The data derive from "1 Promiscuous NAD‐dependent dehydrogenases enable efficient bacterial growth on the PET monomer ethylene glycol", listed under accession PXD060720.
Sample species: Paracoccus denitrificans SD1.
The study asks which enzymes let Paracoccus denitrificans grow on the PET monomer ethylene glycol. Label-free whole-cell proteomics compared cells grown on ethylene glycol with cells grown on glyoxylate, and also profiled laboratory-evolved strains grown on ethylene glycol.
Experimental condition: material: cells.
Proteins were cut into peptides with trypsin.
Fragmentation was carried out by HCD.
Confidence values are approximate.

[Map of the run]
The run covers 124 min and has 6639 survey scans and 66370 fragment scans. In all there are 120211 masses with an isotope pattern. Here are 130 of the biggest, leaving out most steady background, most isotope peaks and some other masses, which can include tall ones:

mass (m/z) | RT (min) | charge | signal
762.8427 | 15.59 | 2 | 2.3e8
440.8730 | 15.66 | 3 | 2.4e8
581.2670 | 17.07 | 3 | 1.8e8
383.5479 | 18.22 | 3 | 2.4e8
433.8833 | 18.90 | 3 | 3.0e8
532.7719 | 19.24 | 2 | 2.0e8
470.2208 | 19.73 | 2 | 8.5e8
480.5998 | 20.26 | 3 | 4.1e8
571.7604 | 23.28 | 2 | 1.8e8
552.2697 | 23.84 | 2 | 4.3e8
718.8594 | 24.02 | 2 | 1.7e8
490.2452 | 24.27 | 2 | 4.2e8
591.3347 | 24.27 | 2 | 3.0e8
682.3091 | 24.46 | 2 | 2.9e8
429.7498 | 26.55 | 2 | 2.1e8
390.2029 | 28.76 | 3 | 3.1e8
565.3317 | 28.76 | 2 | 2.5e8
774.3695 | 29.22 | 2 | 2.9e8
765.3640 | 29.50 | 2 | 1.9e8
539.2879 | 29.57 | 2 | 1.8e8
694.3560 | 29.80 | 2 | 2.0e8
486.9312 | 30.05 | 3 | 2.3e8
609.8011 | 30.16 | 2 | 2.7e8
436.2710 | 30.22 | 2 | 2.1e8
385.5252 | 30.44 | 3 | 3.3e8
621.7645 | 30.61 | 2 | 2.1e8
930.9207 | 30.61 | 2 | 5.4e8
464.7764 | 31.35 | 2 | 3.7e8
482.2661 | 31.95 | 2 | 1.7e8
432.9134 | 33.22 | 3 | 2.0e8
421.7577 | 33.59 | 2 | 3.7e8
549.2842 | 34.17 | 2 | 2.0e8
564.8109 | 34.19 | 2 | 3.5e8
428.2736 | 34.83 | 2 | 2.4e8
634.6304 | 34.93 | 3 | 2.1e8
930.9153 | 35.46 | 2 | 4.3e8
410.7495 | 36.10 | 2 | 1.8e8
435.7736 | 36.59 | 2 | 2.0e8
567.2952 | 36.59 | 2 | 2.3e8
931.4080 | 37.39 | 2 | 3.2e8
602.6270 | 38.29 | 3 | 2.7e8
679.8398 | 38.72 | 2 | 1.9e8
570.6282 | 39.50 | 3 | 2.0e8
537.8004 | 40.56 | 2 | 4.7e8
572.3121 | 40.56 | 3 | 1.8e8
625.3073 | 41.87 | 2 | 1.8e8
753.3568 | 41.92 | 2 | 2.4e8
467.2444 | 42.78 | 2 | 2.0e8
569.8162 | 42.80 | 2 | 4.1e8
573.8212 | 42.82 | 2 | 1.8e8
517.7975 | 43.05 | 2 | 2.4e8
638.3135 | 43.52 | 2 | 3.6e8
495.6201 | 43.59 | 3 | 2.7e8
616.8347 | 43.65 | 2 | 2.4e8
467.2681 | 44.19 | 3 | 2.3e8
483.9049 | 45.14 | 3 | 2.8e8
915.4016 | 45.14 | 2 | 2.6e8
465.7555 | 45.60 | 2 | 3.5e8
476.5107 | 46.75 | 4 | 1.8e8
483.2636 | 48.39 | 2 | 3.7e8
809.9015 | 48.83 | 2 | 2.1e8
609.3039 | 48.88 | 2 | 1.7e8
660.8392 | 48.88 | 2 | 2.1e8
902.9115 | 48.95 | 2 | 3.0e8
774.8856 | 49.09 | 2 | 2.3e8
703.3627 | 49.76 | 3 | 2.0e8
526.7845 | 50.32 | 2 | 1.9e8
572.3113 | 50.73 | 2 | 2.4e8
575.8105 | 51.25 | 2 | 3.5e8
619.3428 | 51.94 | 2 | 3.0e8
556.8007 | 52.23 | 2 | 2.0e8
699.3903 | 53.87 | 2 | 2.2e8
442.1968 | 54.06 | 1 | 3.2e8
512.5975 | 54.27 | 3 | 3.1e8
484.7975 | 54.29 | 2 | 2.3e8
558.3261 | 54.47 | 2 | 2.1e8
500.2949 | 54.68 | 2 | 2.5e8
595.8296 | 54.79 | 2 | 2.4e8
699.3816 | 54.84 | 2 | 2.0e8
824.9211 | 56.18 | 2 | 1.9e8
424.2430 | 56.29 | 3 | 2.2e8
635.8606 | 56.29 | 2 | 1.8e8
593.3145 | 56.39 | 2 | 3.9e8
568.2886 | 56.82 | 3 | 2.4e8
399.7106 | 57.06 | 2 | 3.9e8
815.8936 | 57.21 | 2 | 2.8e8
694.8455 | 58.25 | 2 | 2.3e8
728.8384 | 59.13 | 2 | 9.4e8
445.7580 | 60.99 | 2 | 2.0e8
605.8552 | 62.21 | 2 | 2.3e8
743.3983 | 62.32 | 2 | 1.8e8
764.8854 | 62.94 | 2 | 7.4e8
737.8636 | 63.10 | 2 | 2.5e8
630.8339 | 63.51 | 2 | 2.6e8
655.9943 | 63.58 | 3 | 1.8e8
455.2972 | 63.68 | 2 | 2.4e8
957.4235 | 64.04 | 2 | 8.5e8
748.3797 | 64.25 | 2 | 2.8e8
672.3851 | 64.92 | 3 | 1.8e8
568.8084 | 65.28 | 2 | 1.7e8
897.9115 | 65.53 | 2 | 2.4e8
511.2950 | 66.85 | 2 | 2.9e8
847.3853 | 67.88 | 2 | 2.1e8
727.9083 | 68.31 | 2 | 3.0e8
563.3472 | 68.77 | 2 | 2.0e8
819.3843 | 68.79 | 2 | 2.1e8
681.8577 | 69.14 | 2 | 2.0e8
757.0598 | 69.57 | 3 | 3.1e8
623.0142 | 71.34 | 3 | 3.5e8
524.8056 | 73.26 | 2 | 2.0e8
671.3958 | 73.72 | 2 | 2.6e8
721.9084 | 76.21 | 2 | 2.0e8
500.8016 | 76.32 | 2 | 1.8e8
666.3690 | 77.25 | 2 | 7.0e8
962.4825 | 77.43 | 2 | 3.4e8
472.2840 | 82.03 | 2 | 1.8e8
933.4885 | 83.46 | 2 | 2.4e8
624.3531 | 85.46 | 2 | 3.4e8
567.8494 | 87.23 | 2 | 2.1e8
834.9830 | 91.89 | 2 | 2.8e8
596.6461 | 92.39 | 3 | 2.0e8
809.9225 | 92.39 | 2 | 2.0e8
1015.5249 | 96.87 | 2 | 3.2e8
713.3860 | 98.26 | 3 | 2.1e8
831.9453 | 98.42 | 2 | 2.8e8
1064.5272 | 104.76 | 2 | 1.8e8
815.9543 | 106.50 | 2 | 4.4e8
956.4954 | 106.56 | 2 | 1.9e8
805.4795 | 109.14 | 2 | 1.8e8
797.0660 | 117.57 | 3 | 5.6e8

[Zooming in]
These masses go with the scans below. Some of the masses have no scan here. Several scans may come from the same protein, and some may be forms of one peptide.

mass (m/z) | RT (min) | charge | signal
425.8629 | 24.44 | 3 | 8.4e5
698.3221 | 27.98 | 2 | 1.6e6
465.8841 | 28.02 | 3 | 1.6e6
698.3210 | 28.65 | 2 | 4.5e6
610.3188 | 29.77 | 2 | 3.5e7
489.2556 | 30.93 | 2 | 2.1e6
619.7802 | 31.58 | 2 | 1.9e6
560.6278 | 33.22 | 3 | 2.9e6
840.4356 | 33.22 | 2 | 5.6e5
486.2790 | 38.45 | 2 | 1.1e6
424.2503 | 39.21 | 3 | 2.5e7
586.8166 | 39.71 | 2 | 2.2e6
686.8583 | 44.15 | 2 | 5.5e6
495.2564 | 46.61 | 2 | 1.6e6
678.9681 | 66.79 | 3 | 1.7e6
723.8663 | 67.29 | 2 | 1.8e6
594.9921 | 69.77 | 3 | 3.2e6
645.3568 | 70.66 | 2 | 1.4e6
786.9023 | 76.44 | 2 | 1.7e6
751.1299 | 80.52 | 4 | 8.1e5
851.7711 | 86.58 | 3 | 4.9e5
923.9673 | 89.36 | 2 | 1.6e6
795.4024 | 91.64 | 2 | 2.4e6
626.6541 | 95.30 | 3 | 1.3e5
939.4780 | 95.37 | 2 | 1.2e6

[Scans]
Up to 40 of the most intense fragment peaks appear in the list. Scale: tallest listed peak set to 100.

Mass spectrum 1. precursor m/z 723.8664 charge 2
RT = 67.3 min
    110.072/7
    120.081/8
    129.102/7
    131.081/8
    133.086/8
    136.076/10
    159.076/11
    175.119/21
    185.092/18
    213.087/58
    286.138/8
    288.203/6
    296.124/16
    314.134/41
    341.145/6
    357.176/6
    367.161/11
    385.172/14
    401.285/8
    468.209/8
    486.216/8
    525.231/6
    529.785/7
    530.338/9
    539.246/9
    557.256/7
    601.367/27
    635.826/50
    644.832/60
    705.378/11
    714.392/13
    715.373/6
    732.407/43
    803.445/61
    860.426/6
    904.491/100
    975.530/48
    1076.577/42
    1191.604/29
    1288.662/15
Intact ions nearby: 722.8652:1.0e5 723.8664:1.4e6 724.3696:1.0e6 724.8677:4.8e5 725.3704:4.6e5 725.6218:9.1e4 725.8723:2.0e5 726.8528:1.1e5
Best candidate: ASPDTATAMAELIR
Confidence in the match: very strong
Alternative assignments: -
Source protein: Peptidoglycan-binding domain 1 protein (Pden_0537, A1AZF5)
Marked peaks:
* 175.12 = y1
* 288.20 = y2
* 401.29 = y3
* 601.37 = y5
* 732.41 = y6
* 803.45 = y7
* 904.49 = y8
* 975.53 = y9
* 1076.58 = y10
* 1191.60 = y11
* 1288.66 = y12
* 644.83 = y12²⁺
* 159.08 = b2
* 714.39 = y6-H2O
* 529.79 = y10-H2O²⁺
* 635.83 = y12-H2O²⁺
* 525.23 = b6-H2O
* 131.08 = a2
* 185.09 = int(SP)
* 213.09 = int(PD)
* 296.12 = int(PDT-H2O)
* 314.13 = int(PDT)
* 385.17 = int(PDTA)
* 486.22 = int(PDTAT)
* 557.26 = int(PDTATA)

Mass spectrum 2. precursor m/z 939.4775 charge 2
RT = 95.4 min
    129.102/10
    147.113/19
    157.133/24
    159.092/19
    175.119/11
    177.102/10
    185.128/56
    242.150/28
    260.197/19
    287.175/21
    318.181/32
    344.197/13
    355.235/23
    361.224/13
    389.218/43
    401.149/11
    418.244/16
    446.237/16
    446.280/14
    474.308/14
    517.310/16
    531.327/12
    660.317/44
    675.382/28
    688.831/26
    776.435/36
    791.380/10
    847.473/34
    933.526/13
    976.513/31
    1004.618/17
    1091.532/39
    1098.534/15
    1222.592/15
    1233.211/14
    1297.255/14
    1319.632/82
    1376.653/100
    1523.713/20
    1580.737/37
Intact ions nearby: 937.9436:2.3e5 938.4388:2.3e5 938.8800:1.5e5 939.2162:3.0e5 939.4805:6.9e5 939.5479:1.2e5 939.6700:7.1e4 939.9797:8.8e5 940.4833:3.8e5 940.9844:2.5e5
Best candidate: LAIGFGPMDEATGTAWLK
Confidence in the match: very strong
Alternative assignments: -
Source protein: Peptidoglycan-binding domain 1 protein (Pden_0537, A1AZF5)
Marked peaks:
* 147.11 = y1
* 260.20 = y2
* 446.28 = y3
* 517.31 = y4
* 675.38 = y6
* 776.44 = y7
* 847.47 = y8
* 976.51 = y9
* 1091.53 = y10
* 1222.59 = y11
* 1319.63 = y12
* 660.32 = y12²⁺
* 1376.65 = y13
* 688.83 = y13²⁺
* 1523.71 = y14
* 1580.74 = y15
* 185.13 = b2
* 355.24 = b4
* 129.10 = y1-H2O
* 157.13 = a2
* 242.15 = int(AIG)
* 318.18 = int(IGF)
* 389.22 = int(AIGF)
* 401.15 = int(GPMD)
* 159.09 = imm. W

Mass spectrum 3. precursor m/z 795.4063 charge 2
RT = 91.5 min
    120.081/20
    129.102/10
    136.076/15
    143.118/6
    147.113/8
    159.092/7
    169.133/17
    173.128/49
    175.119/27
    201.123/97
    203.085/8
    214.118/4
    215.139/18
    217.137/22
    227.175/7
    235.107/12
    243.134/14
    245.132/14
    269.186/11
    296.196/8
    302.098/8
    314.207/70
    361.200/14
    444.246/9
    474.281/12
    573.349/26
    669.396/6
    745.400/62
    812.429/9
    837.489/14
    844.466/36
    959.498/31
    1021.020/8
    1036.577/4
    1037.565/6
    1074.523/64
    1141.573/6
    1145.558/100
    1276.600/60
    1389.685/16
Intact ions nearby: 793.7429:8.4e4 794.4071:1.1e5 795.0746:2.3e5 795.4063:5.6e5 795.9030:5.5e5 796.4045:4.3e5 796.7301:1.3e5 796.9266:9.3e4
Best candidate: SLLMADDVGDVIWR
Confidence in the match: very strong
Alternative assignments: -
Source protein: Putative L-sorbosone dehydrogenase (Pden_1949, A1B3E7)
Marked peaks:
* 175.12 = y1
* 361.20 = y2
* 474.28 = y3
* 573.35 = y4
* 745.40 = y6
* 844.47 = y7
* 959.50 = y8
* 1074.52 = y9
* 1145.56 = y10
* 1276.60 = y11
* 1389.69 = y12
* 201.12 = b2
* 314.21 = b3
* 296.20 = b3-H2O
* 173.13 = a2
* 203.09 = int(MA)
* 217.14 = int(LM-CO)
* 227.18 = int(LL)
* 245.13 = int(LM)
* 302.10 = int(ADD)
* 159.09 = imm. W

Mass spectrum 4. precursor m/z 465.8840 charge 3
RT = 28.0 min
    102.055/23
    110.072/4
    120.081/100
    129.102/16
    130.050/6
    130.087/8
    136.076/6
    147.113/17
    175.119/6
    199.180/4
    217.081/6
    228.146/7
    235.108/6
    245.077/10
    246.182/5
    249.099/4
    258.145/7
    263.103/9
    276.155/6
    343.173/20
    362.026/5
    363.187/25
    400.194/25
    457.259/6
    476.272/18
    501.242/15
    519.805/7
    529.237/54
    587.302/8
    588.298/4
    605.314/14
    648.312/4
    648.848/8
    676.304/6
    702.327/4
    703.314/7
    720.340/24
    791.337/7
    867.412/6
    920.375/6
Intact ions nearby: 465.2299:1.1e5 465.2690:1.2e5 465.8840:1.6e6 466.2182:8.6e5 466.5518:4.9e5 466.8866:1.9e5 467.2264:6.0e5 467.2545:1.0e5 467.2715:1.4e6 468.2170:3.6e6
Best candidate: RAN(deam)GEFDELSEK
Confidence in the match: very strong
Alternative assignments: -
Source protein: DUF485 domain-containing protein (Pden_4212, A1B9T2)
Marked peaks:
* 147.11 = y1
* 276.16 = y2
* 363.19 = y3
* 476.27 = y4
* 605.31 = y5
* 720.34 = y6
* 867.41 = y7
* 228.15 = b2
* 343.17 = b3
* 400.19 = b4
* 529.24 = b5
* 676.30 = b6
* 791.34 = b7
* 920.38 = b8
* 129.10 = y1-H2O
* 130.09 = y1-NH3
* 258.15 = y2-H2O
* 587.30 = y5-H2O
* 702.33 = y6-H2O
* 703.31 = y6-NH3
* 501.24 = a5
* 648.31 = a6
* 217.08 = int(SE)
* 235.11 = int(FD-CO)
* 245.08 = int(DE)
* 263.10 = int(FD)
* 102.06 = imm. E
* 120.08 = imm. F

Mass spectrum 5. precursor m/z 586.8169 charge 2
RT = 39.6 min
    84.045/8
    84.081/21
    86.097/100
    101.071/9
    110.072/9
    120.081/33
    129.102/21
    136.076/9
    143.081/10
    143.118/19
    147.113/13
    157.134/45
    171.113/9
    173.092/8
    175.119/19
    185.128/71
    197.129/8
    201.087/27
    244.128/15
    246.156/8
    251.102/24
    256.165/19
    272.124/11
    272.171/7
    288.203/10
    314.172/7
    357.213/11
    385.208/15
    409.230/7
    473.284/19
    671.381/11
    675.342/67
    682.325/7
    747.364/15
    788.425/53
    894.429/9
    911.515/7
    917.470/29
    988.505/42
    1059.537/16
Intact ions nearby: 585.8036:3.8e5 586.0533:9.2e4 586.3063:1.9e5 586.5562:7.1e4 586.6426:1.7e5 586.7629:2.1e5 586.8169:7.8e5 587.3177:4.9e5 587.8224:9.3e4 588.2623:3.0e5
Best candidate: LAAEISDNLAR
Confidence in the match: very strong
Alternative assignments: -
Source protein: Peptidoglycan-binding domain 1 protein (Pden_0537, A1AZF5)
Marked peaks:
* 175.12 = y1
* 246.16 = y2
* 473.28 = y4
* 675.34 = y6
* 788.43 = y7
* 917.47 = y8
* 988.51 = y9
* 1059.54 = y10
* 185.13 = b2
* 256.17 = b3
* 385.21 = b4
* 157.13 = a2
* 357.21 = a4
* 143.08 = int(AA)
* 173.09 = int(AE-CO)
* 201.09 = int(AE)
* 272.12 = int(AAE)
* 314.17 = int(AEI)
* 84.05 = imm. E-H2O
* 86.10 = imm. L/I

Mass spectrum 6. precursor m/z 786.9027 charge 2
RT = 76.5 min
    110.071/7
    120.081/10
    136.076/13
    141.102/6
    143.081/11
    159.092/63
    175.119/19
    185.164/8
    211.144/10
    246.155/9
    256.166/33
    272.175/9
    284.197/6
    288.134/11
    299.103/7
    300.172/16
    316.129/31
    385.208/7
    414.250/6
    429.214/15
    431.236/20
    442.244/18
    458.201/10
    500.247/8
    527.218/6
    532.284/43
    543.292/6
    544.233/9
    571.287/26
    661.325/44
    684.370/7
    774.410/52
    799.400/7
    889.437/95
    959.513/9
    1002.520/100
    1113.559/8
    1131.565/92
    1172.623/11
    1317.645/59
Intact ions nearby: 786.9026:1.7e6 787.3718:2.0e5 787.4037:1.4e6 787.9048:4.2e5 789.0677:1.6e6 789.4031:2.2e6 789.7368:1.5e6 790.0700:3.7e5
Best candidate: AAIWELDLETGQAR
Confidence in the match: very strong
Alternative assignments: -
Source protein: Putative L-sorbosone dehydrogenase (Pden_1949, A1B3E7)
Marked peaks:
* 175.12 = y1
* 246.16 = y2
* 431.24 = y4
* 532.28 = y5
* 661.33 = y6
* 774.41 = y7
* 889.44 = y8
* 1002.52 = y9
* 1131.57 = y10
* 1317.65 = y11
* 143.08 = b2
* 256.17 = b3
* 442.24 = b4
* 571.29 = b5
* 684.37 = b6
* 799.40 = b7
* 1113.56 = y10-H2O
* 414.25 = a4
* 543.29 = a5
* 272.18 = int(IW-CO)
* 288.13 = int(WE-CO)
* 300.17 = int(IW)
* 316.13 = int(WE)
* 429.21 = int(IWE)
* 500.25 = int(AIWE)
* 159.09 = imm. W

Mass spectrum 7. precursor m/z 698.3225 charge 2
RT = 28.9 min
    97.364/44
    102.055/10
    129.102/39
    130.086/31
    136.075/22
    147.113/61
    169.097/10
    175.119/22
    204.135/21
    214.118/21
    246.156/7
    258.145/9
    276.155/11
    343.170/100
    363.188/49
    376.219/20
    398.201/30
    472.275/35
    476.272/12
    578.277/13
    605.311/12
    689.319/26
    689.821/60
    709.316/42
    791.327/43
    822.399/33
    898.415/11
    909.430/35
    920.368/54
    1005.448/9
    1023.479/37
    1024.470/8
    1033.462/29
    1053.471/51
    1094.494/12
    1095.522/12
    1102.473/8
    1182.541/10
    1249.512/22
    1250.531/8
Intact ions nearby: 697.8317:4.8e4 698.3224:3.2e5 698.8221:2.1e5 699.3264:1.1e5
Same neutral mass as scan 4, in a different charge state. Recurring here: that scan's b3, b7, b8, y1, y2, y3, y4 and y5.
Best candidate: RAN(deam)GEFDELSEK
Confidence in the match: strong
Alternative assignments: -
Source protein: DUF485 domain-containing protein (Pden_4212, A1B9T2)
Marked peaks:
* 147.11 = y1
* 276.16 = y2
* 363.19 = y3
* 476.27 = y4
* 605.31 = y5
* 1053.47 = y9
* 343.17 = b3
* 791.33 = b7
* 920.37 = b8
* 1033.46 = b9
* 1249.51 = b11
* 129.10 = y1-H2O
* 130.09 = y1-NH3
* 258.15 = y2-H2O
* 1102.47 = b10-H2O
* 689.32 = precursor-H2O²⁺
* 689.82 = precursor-NH3²⁺
* 102.06 = imm. E

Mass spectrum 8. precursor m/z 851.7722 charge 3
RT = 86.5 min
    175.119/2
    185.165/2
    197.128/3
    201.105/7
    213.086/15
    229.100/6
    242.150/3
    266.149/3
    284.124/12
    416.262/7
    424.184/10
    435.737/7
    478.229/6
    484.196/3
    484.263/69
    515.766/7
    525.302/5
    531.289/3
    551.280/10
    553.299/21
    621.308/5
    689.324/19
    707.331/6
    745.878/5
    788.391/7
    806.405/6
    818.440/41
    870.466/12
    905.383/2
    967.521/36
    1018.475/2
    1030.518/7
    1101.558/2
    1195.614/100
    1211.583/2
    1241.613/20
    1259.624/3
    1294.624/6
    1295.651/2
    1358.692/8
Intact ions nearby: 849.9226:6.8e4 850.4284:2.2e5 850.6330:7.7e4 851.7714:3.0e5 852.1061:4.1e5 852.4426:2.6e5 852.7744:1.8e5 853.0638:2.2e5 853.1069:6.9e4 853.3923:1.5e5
Best candidate: VPDLGAPPAPDAASVPMPPLEDIQR
Confidence in the match: very strong
Alternative assignments: -
Source protein: Peptidoglycan-binding domain 1 protein (Pden_0537, A1AZF5)
Marked peaks:
* 175.12 = y1
* 416.26 = y3
* 531.29 = y4
* 266.15 = y4²⁺
* 870.47 = y7
* 435.74 = y7²⁺
* 967.52 = y8
* 484.26 = y8²⁺
* 1195.61 = y10
* 197.13 = b2
* 553.30 = b6
* 818.44 = b9
* 1030.52 = b11
* 1101.56 = b12
* 1259.62 = b14
* 1358.69 = b15
* 1241.61 = b14-H2O
* 525.30 = a6
* 201.11 = int(PM-CO)
* 213.09 = int(PD)
* 229.10 = int(PM)
* 242.15 = int(IQ)
* 284.12 = int(APD)
* 478.23 = int(PPAPD)
* 551.28 = int(PDLGAP)

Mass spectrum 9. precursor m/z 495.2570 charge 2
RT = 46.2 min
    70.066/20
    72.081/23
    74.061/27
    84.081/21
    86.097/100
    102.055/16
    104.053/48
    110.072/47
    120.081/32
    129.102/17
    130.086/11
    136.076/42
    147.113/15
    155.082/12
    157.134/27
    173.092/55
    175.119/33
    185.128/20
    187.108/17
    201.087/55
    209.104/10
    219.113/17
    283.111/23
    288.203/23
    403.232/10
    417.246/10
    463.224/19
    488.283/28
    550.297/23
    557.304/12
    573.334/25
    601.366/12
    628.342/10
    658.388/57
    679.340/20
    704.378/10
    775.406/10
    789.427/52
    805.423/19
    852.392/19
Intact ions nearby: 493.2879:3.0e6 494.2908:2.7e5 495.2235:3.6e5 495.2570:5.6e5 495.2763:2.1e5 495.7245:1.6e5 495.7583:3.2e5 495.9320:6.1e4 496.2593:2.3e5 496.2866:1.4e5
Best candidate: AEMGLAELR
Confidence in the match: very strong
Alternative assignments: -
Source protein: Peptidoglycan-binding domain 1 protein (Pden_0537, A1AZF5)
Marked peaks:
* 175.12 = y1
* 288.20 = y2
* 417.25 = y3
* 488.28 = y4
* 601.37 = y5
* 658.39 = y6
* 789.43 = y7
* 201.09 = b2
* 173.09 = a2
* 157.13 = int(LA-CO)
* 185.13 = int(LA)
* 86.10 = imm. L/I
* 102.06 = imm. E
* 104.05 = imm. M

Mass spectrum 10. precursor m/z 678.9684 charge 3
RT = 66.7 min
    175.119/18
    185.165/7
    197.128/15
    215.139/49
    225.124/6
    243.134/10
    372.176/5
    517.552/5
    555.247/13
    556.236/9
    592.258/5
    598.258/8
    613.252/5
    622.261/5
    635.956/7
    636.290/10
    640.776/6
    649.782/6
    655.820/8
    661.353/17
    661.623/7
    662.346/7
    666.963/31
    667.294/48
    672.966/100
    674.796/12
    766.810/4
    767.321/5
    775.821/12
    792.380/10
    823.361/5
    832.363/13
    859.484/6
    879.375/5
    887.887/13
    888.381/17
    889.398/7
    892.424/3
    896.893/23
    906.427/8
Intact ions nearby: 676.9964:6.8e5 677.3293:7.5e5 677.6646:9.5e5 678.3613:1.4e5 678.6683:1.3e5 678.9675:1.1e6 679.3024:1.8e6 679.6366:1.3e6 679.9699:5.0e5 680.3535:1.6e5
Best candidate: unidentified

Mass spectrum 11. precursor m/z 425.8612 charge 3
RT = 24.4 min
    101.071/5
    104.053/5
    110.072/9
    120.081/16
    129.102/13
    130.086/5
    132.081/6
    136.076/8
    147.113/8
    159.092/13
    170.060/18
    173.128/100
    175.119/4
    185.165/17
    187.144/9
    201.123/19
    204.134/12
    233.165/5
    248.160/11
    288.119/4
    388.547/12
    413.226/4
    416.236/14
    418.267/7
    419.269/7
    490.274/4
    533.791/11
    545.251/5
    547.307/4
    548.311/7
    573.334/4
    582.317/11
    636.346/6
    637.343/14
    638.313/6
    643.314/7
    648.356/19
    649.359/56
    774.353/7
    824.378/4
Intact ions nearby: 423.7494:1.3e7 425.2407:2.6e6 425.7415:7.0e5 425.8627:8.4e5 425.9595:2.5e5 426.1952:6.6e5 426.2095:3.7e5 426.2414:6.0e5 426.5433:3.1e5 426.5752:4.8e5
Best candidate: WAGHYDGGIDGK
Confidence in the match: strong
Alternative assignments: -
Source protein: Peptidoglycan-binding domain 1 protein (Pden_0537, A1AZF5)
Marked peaks:
* 147.11 = y1
* 204.13 = y2
* 824.38 = y8
* 545.25 = y11²⁺
* 129.10 = y1-H2O
* 130.09 = y1-NH3
* 643.31 = y7-H2O
* 110.07 = imm. H
* 136.08 = imm. Y
* 159.09 = imm. W

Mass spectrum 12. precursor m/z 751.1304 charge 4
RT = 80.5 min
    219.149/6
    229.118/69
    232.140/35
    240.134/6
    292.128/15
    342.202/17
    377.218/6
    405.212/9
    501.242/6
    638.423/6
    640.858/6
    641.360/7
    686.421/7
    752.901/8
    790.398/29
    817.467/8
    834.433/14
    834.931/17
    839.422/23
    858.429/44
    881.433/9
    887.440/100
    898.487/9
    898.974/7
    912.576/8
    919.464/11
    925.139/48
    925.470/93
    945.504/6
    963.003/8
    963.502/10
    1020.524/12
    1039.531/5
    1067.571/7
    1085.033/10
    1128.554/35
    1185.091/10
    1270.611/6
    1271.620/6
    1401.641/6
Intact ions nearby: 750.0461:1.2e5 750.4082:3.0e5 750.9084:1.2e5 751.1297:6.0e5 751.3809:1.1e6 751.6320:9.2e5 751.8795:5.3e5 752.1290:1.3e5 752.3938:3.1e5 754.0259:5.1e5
Best candidate: DILSGFLSEDEKYSHGRPVGVTIGPDGR
Confidence in the match: very strong
Alternative assignments: -
Source protein: Putative L-sorbosone dehydrogenase (Pden_1949, A1B3E7)
Marked peaks:
* 232.14 = y2
* 501.24 = y5
* 640.86 = y13²⁺
* 752.90 = y15²⁺
* 834.43 = y16²⁺
* 898.49 = y17²⁺
* 963.00 = y18²⁺
* 1020.52 = y19²⁺
* 1085.03 = y20²⁺
* 1128.55 = y21²⁺
* 1185.09 = y22²⁺
* 790.40 = y22³⁺
* 839.42 = y23³⁺
* 858.43 = y24³⁺
* 887.44 = y25³⁺
* 925.14 = y26³⁺
* 229.12 = b2
* 342.20 = b3
* 292.13 = int(SGF)
* 405.21 = int(LSGF)
* 641.36 = y13²⁺ isotope
* 834.93 = y16²⁺ isotope
* 925.47 = y26³⁺ isotope
* 963.50 = y18²⁺ isotope

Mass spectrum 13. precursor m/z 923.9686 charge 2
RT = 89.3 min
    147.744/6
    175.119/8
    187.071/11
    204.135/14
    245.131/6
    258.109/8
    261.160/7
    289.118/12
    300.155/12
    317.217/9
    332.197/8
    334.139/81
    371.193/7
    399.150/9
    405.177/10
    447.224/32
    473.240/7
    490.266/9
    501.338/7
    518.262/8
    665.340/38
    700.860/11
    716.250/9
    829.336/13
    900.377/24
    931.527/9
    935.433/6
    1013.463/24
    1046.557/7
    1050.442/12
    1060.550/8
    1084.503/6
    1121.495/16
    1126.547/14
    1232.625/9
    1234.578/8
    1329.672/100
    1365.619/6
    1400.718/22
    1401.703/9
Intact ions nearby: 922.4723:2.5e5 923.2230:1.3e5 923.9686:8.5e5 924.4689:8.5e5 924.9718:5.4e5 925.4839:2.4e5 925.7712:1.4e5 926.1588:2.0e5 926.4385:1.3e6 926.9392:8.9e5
Best candidate: DAFLAPGEDMGEIAIIGK
Confidence in the match: very strong
Alternative assignments: -
Source protein: Peptidoglycan-binding domain 1 protein (Pden_0537, A1AZF5)
Marked peaks:
* 204.14 = y2
* 317.22 = y3
* 501.34 = y5
* 931.53 = y9
* 1046.56 = y10
* 1232.63 = y12
* 1329.67 = y13
* 665.34 = y13²⁺
* 1400.72 = y14
* 700.86 = y14²⁺
* 187.07 = b2
* 334.14 = b3
* 447.22 = b4
* 518.26 = b5
* 490.27 = a5
* 261.16 = int(FL)
* 300.16 = int(GEI)
* 332.20 = int(AFL)
* 371.19 = int(GEIA)
* 399.15 = int(PGED)

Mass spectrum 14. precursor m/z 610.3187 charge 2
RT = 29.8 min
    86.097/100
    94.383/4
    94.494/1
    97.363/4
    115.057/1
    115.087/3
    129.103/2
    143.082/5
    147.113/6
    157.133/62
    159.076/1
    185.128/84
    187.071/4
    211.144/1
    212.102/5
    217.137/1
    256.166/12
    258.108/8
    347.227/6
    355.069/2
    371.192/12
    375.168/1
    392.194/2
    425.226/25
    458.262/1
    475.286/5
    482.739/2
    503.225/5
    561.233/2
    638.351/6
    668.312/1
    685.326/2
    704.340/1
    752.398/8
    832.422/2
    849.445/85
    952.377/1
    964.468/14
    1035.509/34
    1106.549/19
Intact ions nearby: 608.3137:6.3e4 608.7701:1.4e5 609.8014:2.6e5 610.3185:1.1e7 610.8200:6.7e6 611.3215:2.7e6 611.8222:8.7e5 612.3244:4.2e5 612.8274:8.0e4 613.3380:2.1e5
Best candidate: IAADPNYQSLK
Confidence in the match: very strong
Alternative assignments: -
Source protein: DUF485 domain-containing protein (Pden_4212, A1B9T2)
Marked peaks:
* 147.11 = y1
* 347.23 = y3
* 475.29 = y4
* 638.35 = y5
* 752.40 = y6
* 849.45 = y7
* 425.23 = y7²⁺
* 964.47 = y8
* 482.74 = y8²⁺
* 1035.51 = y9
* 1106.55 = y10
* 185.13 = b2
* 256.17 = b3
* 371.19 = b4
* 129.10 = y1-H2O
* 458.26 = y4-NH3
* 832.42 = y7-NH3
* 157.13 = a2
* 115.09 = int(AA-CO)
* 143.08 = int(AA)
* 159.08 = int(AD-CO)
* 187.07 = int(AD)
* 212.10 = int(PN)
* 258.11 = int(AAD)
* 375.17 = int(PNY)
* 503.23 = int(PNYQ)
* 86.10 = imm. L/I

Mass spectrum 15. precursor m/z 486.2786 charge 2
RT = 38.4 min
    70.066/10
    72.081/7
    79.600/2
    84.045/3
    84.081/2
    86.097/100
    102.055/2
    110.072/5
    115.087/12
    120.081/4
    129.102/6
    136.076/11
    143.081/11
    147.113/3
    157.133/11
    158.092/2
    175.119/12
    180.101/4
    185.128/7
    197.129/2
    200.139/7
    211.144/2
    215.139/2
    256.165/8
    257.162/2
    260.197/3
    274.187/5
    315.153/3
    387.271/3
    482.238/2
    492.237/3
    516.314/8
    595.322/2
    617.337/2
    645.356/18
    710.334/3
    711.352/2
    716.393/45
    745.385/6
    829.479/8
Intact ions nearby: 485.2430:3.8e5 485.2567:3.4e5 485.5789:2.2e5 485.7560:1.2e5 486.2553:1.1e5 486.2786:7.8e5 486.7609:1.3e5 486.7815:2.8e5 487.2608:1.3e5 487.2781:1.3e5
Best candidate: AAIAEEIVR
Confidence in the match: very strong
Alternative assignments: -
Source protein: Peptidoglycan-binding domain 1 protein (Pden_0537, A1AZF5)
Marked peaks:
* 175.12 = y1
* 274.19 = y2
* 387.27 = y3
* 516.31 = y4
* 645.36 = y5
* 716.39 = y6
* 829.48 = y7
* 143.08 = b2
* 256.17 = b3
* 158.09 = y1-NH3
* 257.16 = y2-NH3
* 115.09 = a2
* 157.13 = int(AI-CO)
* 185.13 = int(AI)
* 72.08 = imm. V
* 84.05 = imm. E-H2O
* 86.10 = imm. L/I
* 102.06 = imm. E

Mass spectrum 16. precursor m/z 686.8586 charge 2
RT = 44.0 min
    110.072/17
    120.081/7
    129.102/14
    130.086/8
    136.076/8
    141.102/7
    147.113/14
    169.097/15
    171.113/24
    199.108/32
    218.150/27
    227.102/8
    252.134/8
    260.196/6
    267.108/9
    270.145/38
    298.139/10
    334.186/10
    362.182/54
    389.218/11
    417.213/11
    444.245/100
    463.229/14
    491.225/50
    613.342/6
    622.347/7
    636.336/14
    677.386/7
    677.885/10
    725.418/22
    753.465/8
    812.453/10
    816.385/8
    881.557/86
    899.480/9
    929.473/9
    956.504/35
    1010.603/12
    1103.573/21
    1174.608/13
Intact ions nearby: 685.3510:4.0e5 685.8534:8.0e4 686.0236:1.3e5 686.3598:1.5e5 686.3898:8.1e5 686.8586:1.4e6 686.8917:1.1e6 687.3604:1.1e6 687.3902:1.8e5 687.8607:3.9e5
Best candidate: TPAFGSSPAIPEAK
Confidence in the match: very strong
Alternative assignments: -
Source protein: Putative L-sorbosone dehydrogenase (Pden_1949, A1B3E7)
Marked peaks:
* 147.11 = y1
* 218.15 = y2
* 444.25 = y4
* 725.42 = y7
* 812.45 = y8
* 899.48 = y9
* 956.50 = y10
* 1103.57 = y11
* 1174.61 = y12
* 636.34 = y13²⁺
* 199.11 = b2
* 270.15 = b3
* 417.21 = b4
* 816.39 = b9
* 929.47 = b10
* 129.10 = y1-H2O
* 130.09 = y1-NH3
* 252.13 = b3-H2O
* 171.11 = a2
* 389.22 = a4
* 141.10 = int(PA-CO)
* 169.10 = int(PA)
* 227.10 = int(PE)
* 298.14 = int(PEA)
* 120.08 = imm. F

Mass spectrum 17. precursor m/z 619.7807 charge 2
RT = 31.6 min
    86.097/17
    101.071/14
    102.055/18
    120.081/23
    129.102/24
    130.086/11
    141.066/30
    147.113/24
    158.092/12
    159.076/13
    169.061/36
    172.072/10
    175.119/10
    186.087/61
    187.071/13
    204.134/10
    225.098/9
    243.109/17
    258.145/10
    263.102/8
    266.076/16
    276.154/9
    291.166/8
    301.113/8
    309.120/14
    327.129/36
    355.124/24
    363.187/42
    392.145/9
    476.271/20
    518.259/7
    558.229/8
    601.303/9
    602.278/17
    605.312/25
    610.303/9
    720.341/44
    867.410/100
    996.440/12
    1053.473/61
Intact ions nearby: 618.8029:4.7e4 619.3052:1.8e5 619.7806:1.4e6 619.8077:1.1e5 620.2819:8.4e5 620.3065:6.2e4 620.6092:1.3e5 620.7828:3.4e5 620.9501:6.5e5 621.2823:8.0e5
Compared with scan 4, the neutral mass is about 157.08 Da lighter. Recurring here: that scan's y1, y2, y3, y4, y5, y6 and y7. Moved by the same mass: scan 4's b3 to 186.09 (b2 here), b4 to 243.11 (b3 here).
Best candidate: ANGEFDELSEK
Confidence in the match: very strong
Alternative assignments: -
Source protein: DUF485 domain-containing protein (Pden_4212, A1B9T2)
Marked peaks:
* 147.11 = y1
* 276.15 = y2
* 363.19 = y3
* 476.27 = y4
* 605.31 = y5
* 720.34 = y6
* 867.41 = y7
* 1053.47 = y9
* 186.09 = b2
* 243.11 = b3
* 129.10 = y1-H2O
* 130.09 = y1-NH3
* 258.15 = y2-H2O
* 169.06 = b2-NH3
* 225.10 = b3-H2O
* 355.12 = b4-NH3
* 158.09 = a2
* 159.08 = int(GE-CO)
* 172.07 = int(NG)
* 187.07 = int(GE)
* 263.10 = int(FD)
* 301.11 = int(NGE)
* 392.15 = int(EFD)
* 86.10 = imm. L/I
* 102.06 = imm. E
* 120.08 = imm. F

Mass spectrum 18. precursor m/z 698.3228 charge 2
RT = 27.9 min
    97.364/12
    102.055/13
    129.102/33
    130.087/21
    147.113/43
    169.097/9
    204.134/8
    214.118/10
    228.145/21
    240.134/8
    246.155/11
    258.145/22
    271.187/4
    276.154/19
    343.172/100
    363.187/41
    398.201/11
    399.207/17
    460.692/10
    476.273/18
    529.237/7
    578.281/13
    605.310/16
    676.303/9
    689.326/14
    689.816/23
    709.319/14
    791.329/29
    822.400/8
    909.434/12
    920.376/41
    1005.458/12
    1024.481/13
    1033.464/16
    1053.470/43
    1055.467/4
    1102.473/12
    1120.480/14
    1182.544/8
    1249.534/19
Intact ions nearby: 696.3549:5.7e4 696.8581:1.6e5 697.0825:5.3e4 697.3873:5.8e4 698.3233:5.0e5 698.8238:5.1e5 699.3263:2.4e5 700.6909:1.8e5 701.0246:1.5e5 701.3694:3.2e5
The same precursor as scan 7. The peaks in common include that scan's b9, b11, y1, y2, y3, y4, y5 and y9.
Best candidate: RAN(deam)GEFDELSEK
Confidence in the match: very strong
Alternative assignments: -
Source protein: DUF485 domain-containing protein (Pden_4212, A1B9T2)
Marked peaks:
* 147.11 = y1
* 276.15 = y2
* 363.19 = y3
* 476.27 = y4
* 605.31 = y5
* 1053.47 = y9
* 228.15 = b2
* 343.17 = b3
* 529.24 = b5
* 676.30 = b6
* 791.33 = b7
* 920.38 = b8
* 460.69 = b8²⁺
* 1033.46 = b9
* 1120.48 = b10
* 1249.53 = b11
* 129.10 = y1-H2O
* 130.09 = y1-NH3
* 258.15 = y2-H2O
* 1102.47 = b10-H2O
* 1005.46 = a9
* 689.33 = precursor-H2O²⁺
* 689.82 = precursor-NH3²⁺
* 102.06 = imm. E

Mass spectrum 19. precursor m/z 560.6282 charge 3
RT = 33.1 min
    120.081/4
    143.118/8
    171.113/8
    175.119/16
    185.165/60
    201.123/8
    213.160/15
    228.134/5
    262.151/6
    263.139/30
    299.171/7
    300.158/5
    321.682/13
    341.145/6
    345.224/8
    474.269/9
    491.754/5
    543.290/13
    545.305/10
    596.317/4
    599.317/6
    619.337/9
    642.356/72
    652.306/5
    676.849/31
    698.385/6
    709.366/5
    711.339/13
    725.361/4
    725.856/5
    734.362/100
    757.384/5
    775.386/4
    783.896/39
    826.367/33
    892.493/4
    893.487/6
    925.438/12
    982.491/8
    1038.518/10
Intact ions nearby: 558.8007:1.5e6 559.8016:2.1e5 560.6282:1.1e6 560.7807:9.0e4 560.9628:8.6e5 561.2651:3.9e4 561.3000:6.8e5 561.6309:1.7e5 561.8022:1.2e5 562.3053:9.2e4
Best candidate: IVDDRVPQDPAEVAR
Confidence in the match: very strong
Alternative assignments: -
Source protein: Putative L-sorbosone dehydrogenase (Pden_1949, A1B3E7)
Marked peaks:
* 175.12 = y1
* 345.22 = y3
* 474.27 = y4
* 545.31 = y5
* 642.36 = y6
* 321.68 = y6²⁺
* 757.38 = y7
* 982.49 = y9
* 491.75 = y9²⁺
* 619.34 = y11²⁺
* 676.85 = y12²⁺
* 734.36 = y13²⁺
* 783.90 = y14²⁺
* 213.16 = b2
* 599.32 = b5
* 300.16 = b5²⁺
* 698.39 = b6
* 1038.52 = b9
* 725.36 = y13-H2O²⁺
* 725.86 = y13-NH3²⁺
* 775.39 = y14-NH3²⁺
* 185.17 = a2
* 143.12 = int(VA-CO)
* 171.11 = int(VA)
* 341.15 = int(PQD)

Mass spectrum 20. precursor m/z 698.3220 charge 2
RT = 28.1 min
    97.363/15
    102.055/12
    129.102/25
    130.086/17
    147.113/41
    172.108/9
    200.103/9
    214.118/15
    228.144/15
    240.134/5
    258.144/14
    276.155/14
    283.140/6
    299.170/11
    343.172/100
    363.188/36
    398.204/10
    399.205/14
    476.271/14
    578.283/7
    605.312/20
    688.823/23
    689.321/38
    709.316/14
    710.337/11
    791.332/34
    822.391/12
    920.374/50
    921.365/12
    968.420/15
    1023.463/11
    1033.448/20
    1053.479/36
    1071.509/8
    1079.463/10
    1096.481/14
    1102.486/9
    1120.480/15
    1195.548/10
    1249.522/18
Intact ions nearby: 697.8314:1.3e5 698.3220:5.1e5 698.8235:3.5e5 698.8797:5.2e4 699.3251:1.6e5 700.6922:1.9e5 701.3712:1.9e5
The same neutral mass as scan 4, in a different charge state and at about the same time. Recurring here: scan 4's b3, b7, b8, y1, y2, y3, y4 and y5.
Best candidate: RAN(deam)GEFDELSEK
Confidence in the match: very strong
Alternative assignments: -
Source protein: DUF485 domain-containing protein (Pden_4212, A1B9T2)
Marked peaks:
* 147.11 = y1
* 276.16 = y2
* 363.19 = y3
* 476.27 = y4
* 605.31 = y5
* 1053.48 = y9
* 228.14 = b2
* 343.17 = b3
* 791.33 = b7
* 920.37 = b8
* 1033.45 = b9
* 1120.48 = b10
* 1249.52 = b11
* 129.10 = y1-H2O
* 130.09 = y1-NH3
* 258.14 = y2-H2O
* 1102.49 = b10-H2O
* 689.32 = precursor-H2O²⁺
* 102.06 = imm. E

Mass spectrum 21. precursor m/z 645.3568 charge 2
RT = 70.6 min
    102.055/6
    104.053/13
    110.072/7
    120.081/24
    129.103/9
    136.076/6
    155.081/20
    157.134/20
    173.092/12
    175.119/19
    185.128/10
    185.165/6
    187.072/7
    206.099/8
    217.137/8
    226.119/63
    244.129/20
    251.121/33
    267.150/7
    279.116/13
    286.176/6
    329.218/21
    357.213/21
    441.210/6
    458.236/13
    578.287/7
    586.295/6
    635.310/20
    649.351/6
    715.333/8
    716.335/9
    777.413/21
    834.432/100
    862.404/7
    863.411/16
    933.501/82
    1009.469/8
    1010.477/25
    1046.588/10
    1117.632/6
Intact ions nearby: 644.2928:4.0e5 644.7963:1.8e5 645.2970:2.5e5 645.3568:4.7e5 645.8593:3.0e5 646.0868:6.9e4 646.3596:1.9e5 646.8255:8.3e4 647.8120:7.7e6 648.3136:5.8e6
Best candidate: ATAIVGGAMVLMR
Confidence in the match: very strong
Alternative assignments: -
Source protein: Putative L-sorbosone dehydrogenase (Pden_1949, A1B3E7)
Marked peaks:
* 175.12 = y1
* 649.35 = y5
* 777.41 = y7
* 834.43 = y8
* 933.50 = y9
* 1046.59 = y10
* 1117.63 = y11
* 173.09 = b2
* 244.13 = b3
* 357.21 = b4
* 155.08 = b2-H2O
* 226.12 = b3-H2O
* 329.22 = a4
* 157.13 = int(AI-CO)
* 185.13 = int(AI)
* 286.18 = int(TAI)
* 104.05 = imm. M

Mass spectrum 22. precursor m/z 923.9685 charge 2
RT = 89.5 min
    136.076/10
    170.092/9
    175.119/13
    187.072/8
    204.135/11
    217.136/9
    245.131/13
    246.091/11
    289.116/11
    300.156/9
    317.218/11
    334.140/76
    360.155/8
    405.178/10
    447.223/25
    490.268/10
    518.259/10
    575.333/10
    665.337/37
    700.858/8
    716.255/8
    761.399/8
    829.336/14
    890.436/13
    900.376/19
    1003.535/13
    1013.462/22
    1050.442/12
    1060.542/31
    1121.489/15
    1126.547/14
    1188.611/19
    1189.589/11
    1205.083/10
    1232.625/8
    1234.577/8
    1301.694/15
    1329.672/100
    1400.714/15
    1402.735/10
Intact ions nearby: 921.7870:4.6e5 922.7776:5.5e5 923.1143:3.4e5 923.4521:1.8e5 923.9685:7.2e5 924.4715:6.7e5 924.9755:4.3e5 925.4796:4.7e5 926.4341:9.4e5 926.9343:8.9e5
Same precursor as scan 13 and at about the same time. Shared peaks include that scan's b5, y2, y3, y12, y13, y13²⁺, y14 and y14²⁺.
Best candidate: DAFLAPGEDMGEIAIIGK
Confidence in the match: strong
Alternative assignments: -
Source protein: Peptidoglycan-binding domain 1 protein (Pden_0537, A1AZF5)
Marked peaks:
* 204.14 = y2
* 317.22 = y3
* 1232.63 = y12
* 1329.67 = y13
* 665.34 = y13²⁺
* 1400.71 = y14
* 700.86 = y14²⁺
* 187.07 = b2
* 334.14 = b3
* 447.22 = b4
* 518.26 = b5
* 490.27 = a5
* 300.16 = int(GEI)

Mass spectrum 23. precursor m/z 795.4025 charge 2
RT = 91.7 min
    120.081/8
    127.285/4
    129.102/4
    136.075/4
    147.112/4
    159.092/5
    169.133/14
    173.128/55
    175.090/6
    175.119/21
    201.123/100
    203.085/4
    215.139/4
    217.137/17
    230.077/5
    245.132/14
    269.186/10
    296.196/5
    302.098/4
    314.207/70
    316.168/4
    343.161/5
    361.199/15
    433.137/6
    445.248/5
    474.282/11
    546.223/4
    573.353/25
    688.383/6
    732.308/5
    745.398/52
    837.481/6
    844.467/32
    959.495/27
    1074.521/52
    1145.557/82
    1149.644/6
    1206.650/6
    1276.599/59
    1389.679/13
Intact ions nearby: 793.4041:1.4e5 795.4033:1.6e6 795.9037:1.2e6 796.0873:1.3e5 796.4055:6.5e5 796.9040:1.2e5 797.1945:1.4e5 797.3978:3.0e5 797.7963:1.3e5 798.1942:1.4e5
Same precursor as scan 3 and at about the same time. The peaks in common include that scan's y4, y6, y7, y8, y9, y10, y11 and y12.
Best candidate: SLLMADDVGDVIWR
Confidence in the match: very strong
Alternative assignments: -
Source protein: Putative L-sorbosone dehydrogenase (Pden_1949, A1B3E7)
Marked peaks:
* 175.12 = y1
* 361.20 = y2
* 474.28 = y3
* 573.35 = y4
* 688.38 = y5
* 745.40 = y6
* 844.47 = y7
* 959.50 = y8
* 1074.52 = y9
* 1145.56 = y10
* 1276.60 = y11
* 1389.68 = y12
* 201.12 = b2
* 314.21 = b3
* 445.25 = b4
* 296.20 = b3-H2O
* 173.13 = a2
* 175.09 = int(MA-CO)
* 203.09 = int(MA)
* 217.14 = int(LM-CO)
* 245.13 = int(LM)
* 302.10 = int(ADD)
* 316.17 = int(LMA)
* 433.14 = int(MADD)
* 159.09 = imm. W

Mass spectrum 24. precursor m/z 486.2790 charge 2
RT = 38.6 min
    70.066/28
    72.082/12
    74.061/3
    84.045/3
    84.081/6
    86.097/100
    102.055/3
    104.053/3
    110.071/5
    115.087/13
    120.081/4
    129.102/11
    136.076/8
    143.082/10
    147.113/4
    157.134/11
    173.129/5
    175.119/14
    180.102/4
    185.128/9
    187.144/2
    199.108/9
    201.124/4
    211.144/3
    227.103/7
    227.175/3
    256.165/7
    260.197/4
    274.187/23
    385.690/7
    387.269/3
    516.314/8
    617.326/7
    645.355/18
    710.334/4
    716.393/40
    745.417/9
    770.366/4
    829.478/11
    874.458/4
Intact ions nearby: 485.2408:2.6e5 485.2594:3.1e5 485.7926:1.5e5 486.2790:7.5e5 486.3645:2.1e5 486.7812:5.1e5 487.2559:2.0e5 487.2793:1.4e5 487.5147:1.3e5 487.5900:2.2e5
Same precursor as scan 15 and at about the same time. Shared peaks include scan 15's b3, y1, y2, y3, y4, y5, y6 and y7.
Best candidate: AAIAEEIVR
Confidence in the match: very strong
Alternative assignments: -
Source protein: Peptidoglycan-binding domain 1 protein (Pden_0537, A1AZF5)
Marked peaks:
* 175.12 = y1
* 274.19 = y2
* 387.27 = y3
* 516.31 = y4
* 645.36 = y5
* 716.39 = y6
* 829.48 = y7
* 143.08 = b2
* 256.17 = b3
* 115.09 = a2
* 157.13 = int(AI-CO)
* 185.13 = int(AI)
* 72.08 = imm. V
* 84.05 = imm. E-H2O
* 86.10 = imm. L/I
* 102.06 = imm. E

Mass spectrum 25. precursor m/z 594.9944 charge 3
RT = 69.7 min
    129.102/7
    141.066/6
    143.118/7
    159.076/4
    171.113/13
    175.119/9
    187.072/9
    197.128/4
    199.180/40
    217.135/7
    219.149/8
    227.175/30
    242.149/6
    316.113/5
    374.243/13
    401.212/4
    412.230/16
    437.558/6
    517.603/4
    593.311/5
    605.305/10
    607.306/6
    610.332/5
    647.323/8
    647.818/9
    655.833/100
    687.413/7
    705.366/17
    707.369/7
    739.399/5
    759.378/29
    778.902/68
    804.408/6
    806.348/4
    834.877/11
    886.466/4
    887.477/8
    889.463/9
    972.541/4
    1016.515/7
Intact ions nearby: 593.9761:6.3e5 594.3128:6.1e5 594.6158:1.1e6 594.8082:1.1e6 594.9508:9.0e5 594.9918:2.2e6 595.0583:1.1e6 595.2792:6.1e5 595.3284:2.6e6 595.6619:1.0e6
Best candidate: LIFVPFQDGRPSGPPR
Confidence in the match: strong
Alternative assignments: -
Source protein: Putative L-sorbosone dehydrogenase (Pden_1949, A1B3E7)
Marked peaks:
* 175.12 = y1
* 610.33 = y6
* 412.23 = y8²⁺
* 607.31 = y11²⁺
* 655.83 = y12²⁺
* 705.37 = y13²⁺
* 778.90 = y14²⁺
* 227.18 = b2
* 374.24 = b3
* 647.32 = y12-NH3²⁺
* 199.18 = a2
* 197.13 = int(VP)
Further peaks fit a co-eluting peptide: IGAMDFMEKPFNPER/3 at m/z 594.62, with b2 171.11, b3 242.15, y3 401.21, y6 759.38, y7 887.48, y8 1016.52

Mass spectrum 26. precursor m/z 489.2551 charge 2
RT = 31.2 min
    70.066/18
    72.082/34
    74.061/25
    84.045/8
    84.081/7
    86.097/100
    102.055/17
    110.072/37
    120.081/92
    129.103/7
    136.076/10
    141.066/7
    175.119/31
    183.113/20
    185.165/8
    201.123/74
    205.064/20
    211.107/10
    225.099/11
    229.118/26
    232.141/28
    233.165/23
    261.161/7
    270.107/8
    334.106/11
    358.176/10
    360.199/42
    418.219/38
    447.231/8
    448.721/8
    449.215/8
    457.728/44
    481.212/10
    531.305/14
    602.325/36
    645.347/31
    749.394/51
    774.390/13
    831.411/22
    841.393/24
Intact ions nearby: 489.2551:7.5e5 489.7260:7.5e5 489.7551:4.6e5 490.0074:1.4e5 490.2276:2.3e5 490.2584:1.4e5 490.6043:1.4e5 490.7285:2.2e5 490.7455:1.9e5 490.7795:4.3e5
Best candidate: EVFLEGQR
Confidence in the match: strong
Alternative assignments: -
Source protein: Putative L-sorbosone dehydrogenase (Pden_1949, A1B3E7)
Marked peaks:
* 175.12 = y1
* 360.20 = y3
* 602.33 = y5
* 749.39 = y6
* 229.12 = b2
* 211.11 = b2-H2O
* 358.18 = b3-H2O
* 102.06 = a1
* 201.12 = a2
* 233.17 = int(FL-CO)
* 261.16 = int(FL)
* 72.08 = imm. V
* 84.05 = imm. E-H2O
* 86.10 = imm. L/I
* 120.08 = imm. F
Further peaks fit a co-eluting peptide: M(ox)GENIWGR/2 at m/z 489.73, with b2 205.06, y2 232.14, b3 334.11, y3 418.22, y4 531.31, y5 645.35, y6 774.39, y7 831.41

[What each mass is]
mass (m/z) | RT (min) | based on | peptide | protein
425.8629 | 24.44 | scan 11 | WAGHYDGGIDGK | Peptidoglycan-binding domain 1 protein (A1AZF5)
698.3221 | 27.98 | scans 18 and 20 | RAN(deam)GEFDELSEK | DUF485 domain-containing protein (A1B9T2)
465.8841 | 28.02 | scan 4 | RAN(deam)GEFDELSEK | DUF485 domain-containing protein (A1B9T2)
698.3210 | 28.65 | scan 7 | RAN(deam)GEFDELSEK | DUF485 domain-containing protein (A1B9T2)
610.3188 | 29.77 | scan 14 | IAADPNYQSLK | DUF485 domain-containing protein (A1B9T2)
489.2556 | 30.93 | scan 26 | EVFLEGQR | Putative L-sorbosone dehydrogenase (A1B3E7)
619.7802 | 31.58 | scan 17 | ANGEFDELSEK | DUF485 domain-containing protein (A1B9T2)
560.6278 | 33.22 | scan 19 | IVDDRVPQDPAEVAR | Putative L-sorbosone dehydrogenase (A1B3E7)
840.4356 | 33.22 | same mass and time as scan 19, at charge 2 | IVDDRVPQDPAEVAR | Putative L-sorbosone dehydrogenase (A1B3E7)
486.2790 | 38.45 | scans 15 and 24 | AAIAEEIVR | Peptidoglycan-binding domain 1 protein (A1AZF5)
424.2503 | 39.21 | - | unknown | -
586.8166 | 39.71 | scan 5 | LAAEISDNLAR | Peptidoglycan-binding domain 1 protein (A1AZF5)
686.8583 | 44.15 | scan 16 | TPAFGSSPAIPEAK | Putative L-sorbosone dehydrogenase (A1B3E7)
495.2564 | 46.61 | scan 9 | AEMGLAELR | Peptidoglycan-binding domain 1 protein (A1AZF5)
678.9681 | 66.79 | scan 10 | unknown | -
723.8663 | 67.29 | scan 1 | ASPDTATAMAELIR | Peptidoglycan-binding domain 1 protein (A1AZF5)
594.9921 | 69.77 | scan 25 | LIFVPFQDGRPSGPPR | Putative L-sorbosone dehydrogenase (A1B3E7)
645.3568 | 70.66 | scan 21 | ATAIVGGAMVLMR | Putative L-sorbosone dehydrogenase (A1B3E7)
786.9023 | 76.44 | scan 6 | AAIWELDLETGQAR | Putative L-sorbosone dehydrogenase (A1B3E7)
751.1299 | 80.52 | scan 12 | DILSGFLSEDEKYSHGRPVGVTIGPDGR | Putative L-sorbosone dehydrogenase (A1B3E7)
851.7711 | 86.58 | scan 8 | VPDLGAPPAPDAASVPMPPLEDIQR | Peptidoglycan-binding domain 1 protein (A1AZF5)
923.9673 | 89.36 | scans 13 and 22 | DAFLAPGEDMGEIAIIGK | Peptidoglycan-binding domain 1 protein (A1AZF5)
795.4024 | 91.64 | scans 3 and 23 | SLLMADDVGDVIWR | Putative L-sorbosone dehydrogenase (A1B3E7)
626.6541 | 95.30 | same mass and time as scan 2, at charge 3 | LAIGFGPMDEATGTAWLK | Peptidoglycan-binding domain 1 protein (A1AZF5)
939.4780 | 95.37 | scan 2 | LAIGFGPMDEATGTAWLK | Peptidoglycan-binding domain 1 protein (A1AZF5)

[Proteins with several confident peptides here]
- Scans 1, 2, 5, 8, 9, 11, 13, 15, 22 and 24: 8 peptides of Peptidoglycan-binding domain 1 protein (Pden_0537, A1AZF5). These scans cover residues 131-148, 159-201, 205-216, 223-231, 234-247, 254-262 and 376-386 of its 412 residues.
- Scans 3, 6, 12, 16, 19, 21, 23, 25 and 26: 8 peptides of Putative L-sorbosone dehydrogenase (Pden_1949, A1B3E7). These scans cover residues 7-19, 26-39, 142-149, 232-245, 304-318 and 368-425 of its 429 residues.
- Scans 4, 7, 14, 17, 18 and 20: 3 peptides of DUF485 domain-containing protein (Pden_4212, A1B9T2). These scans cover residues 9-19 and 84-95 of its 102 residues.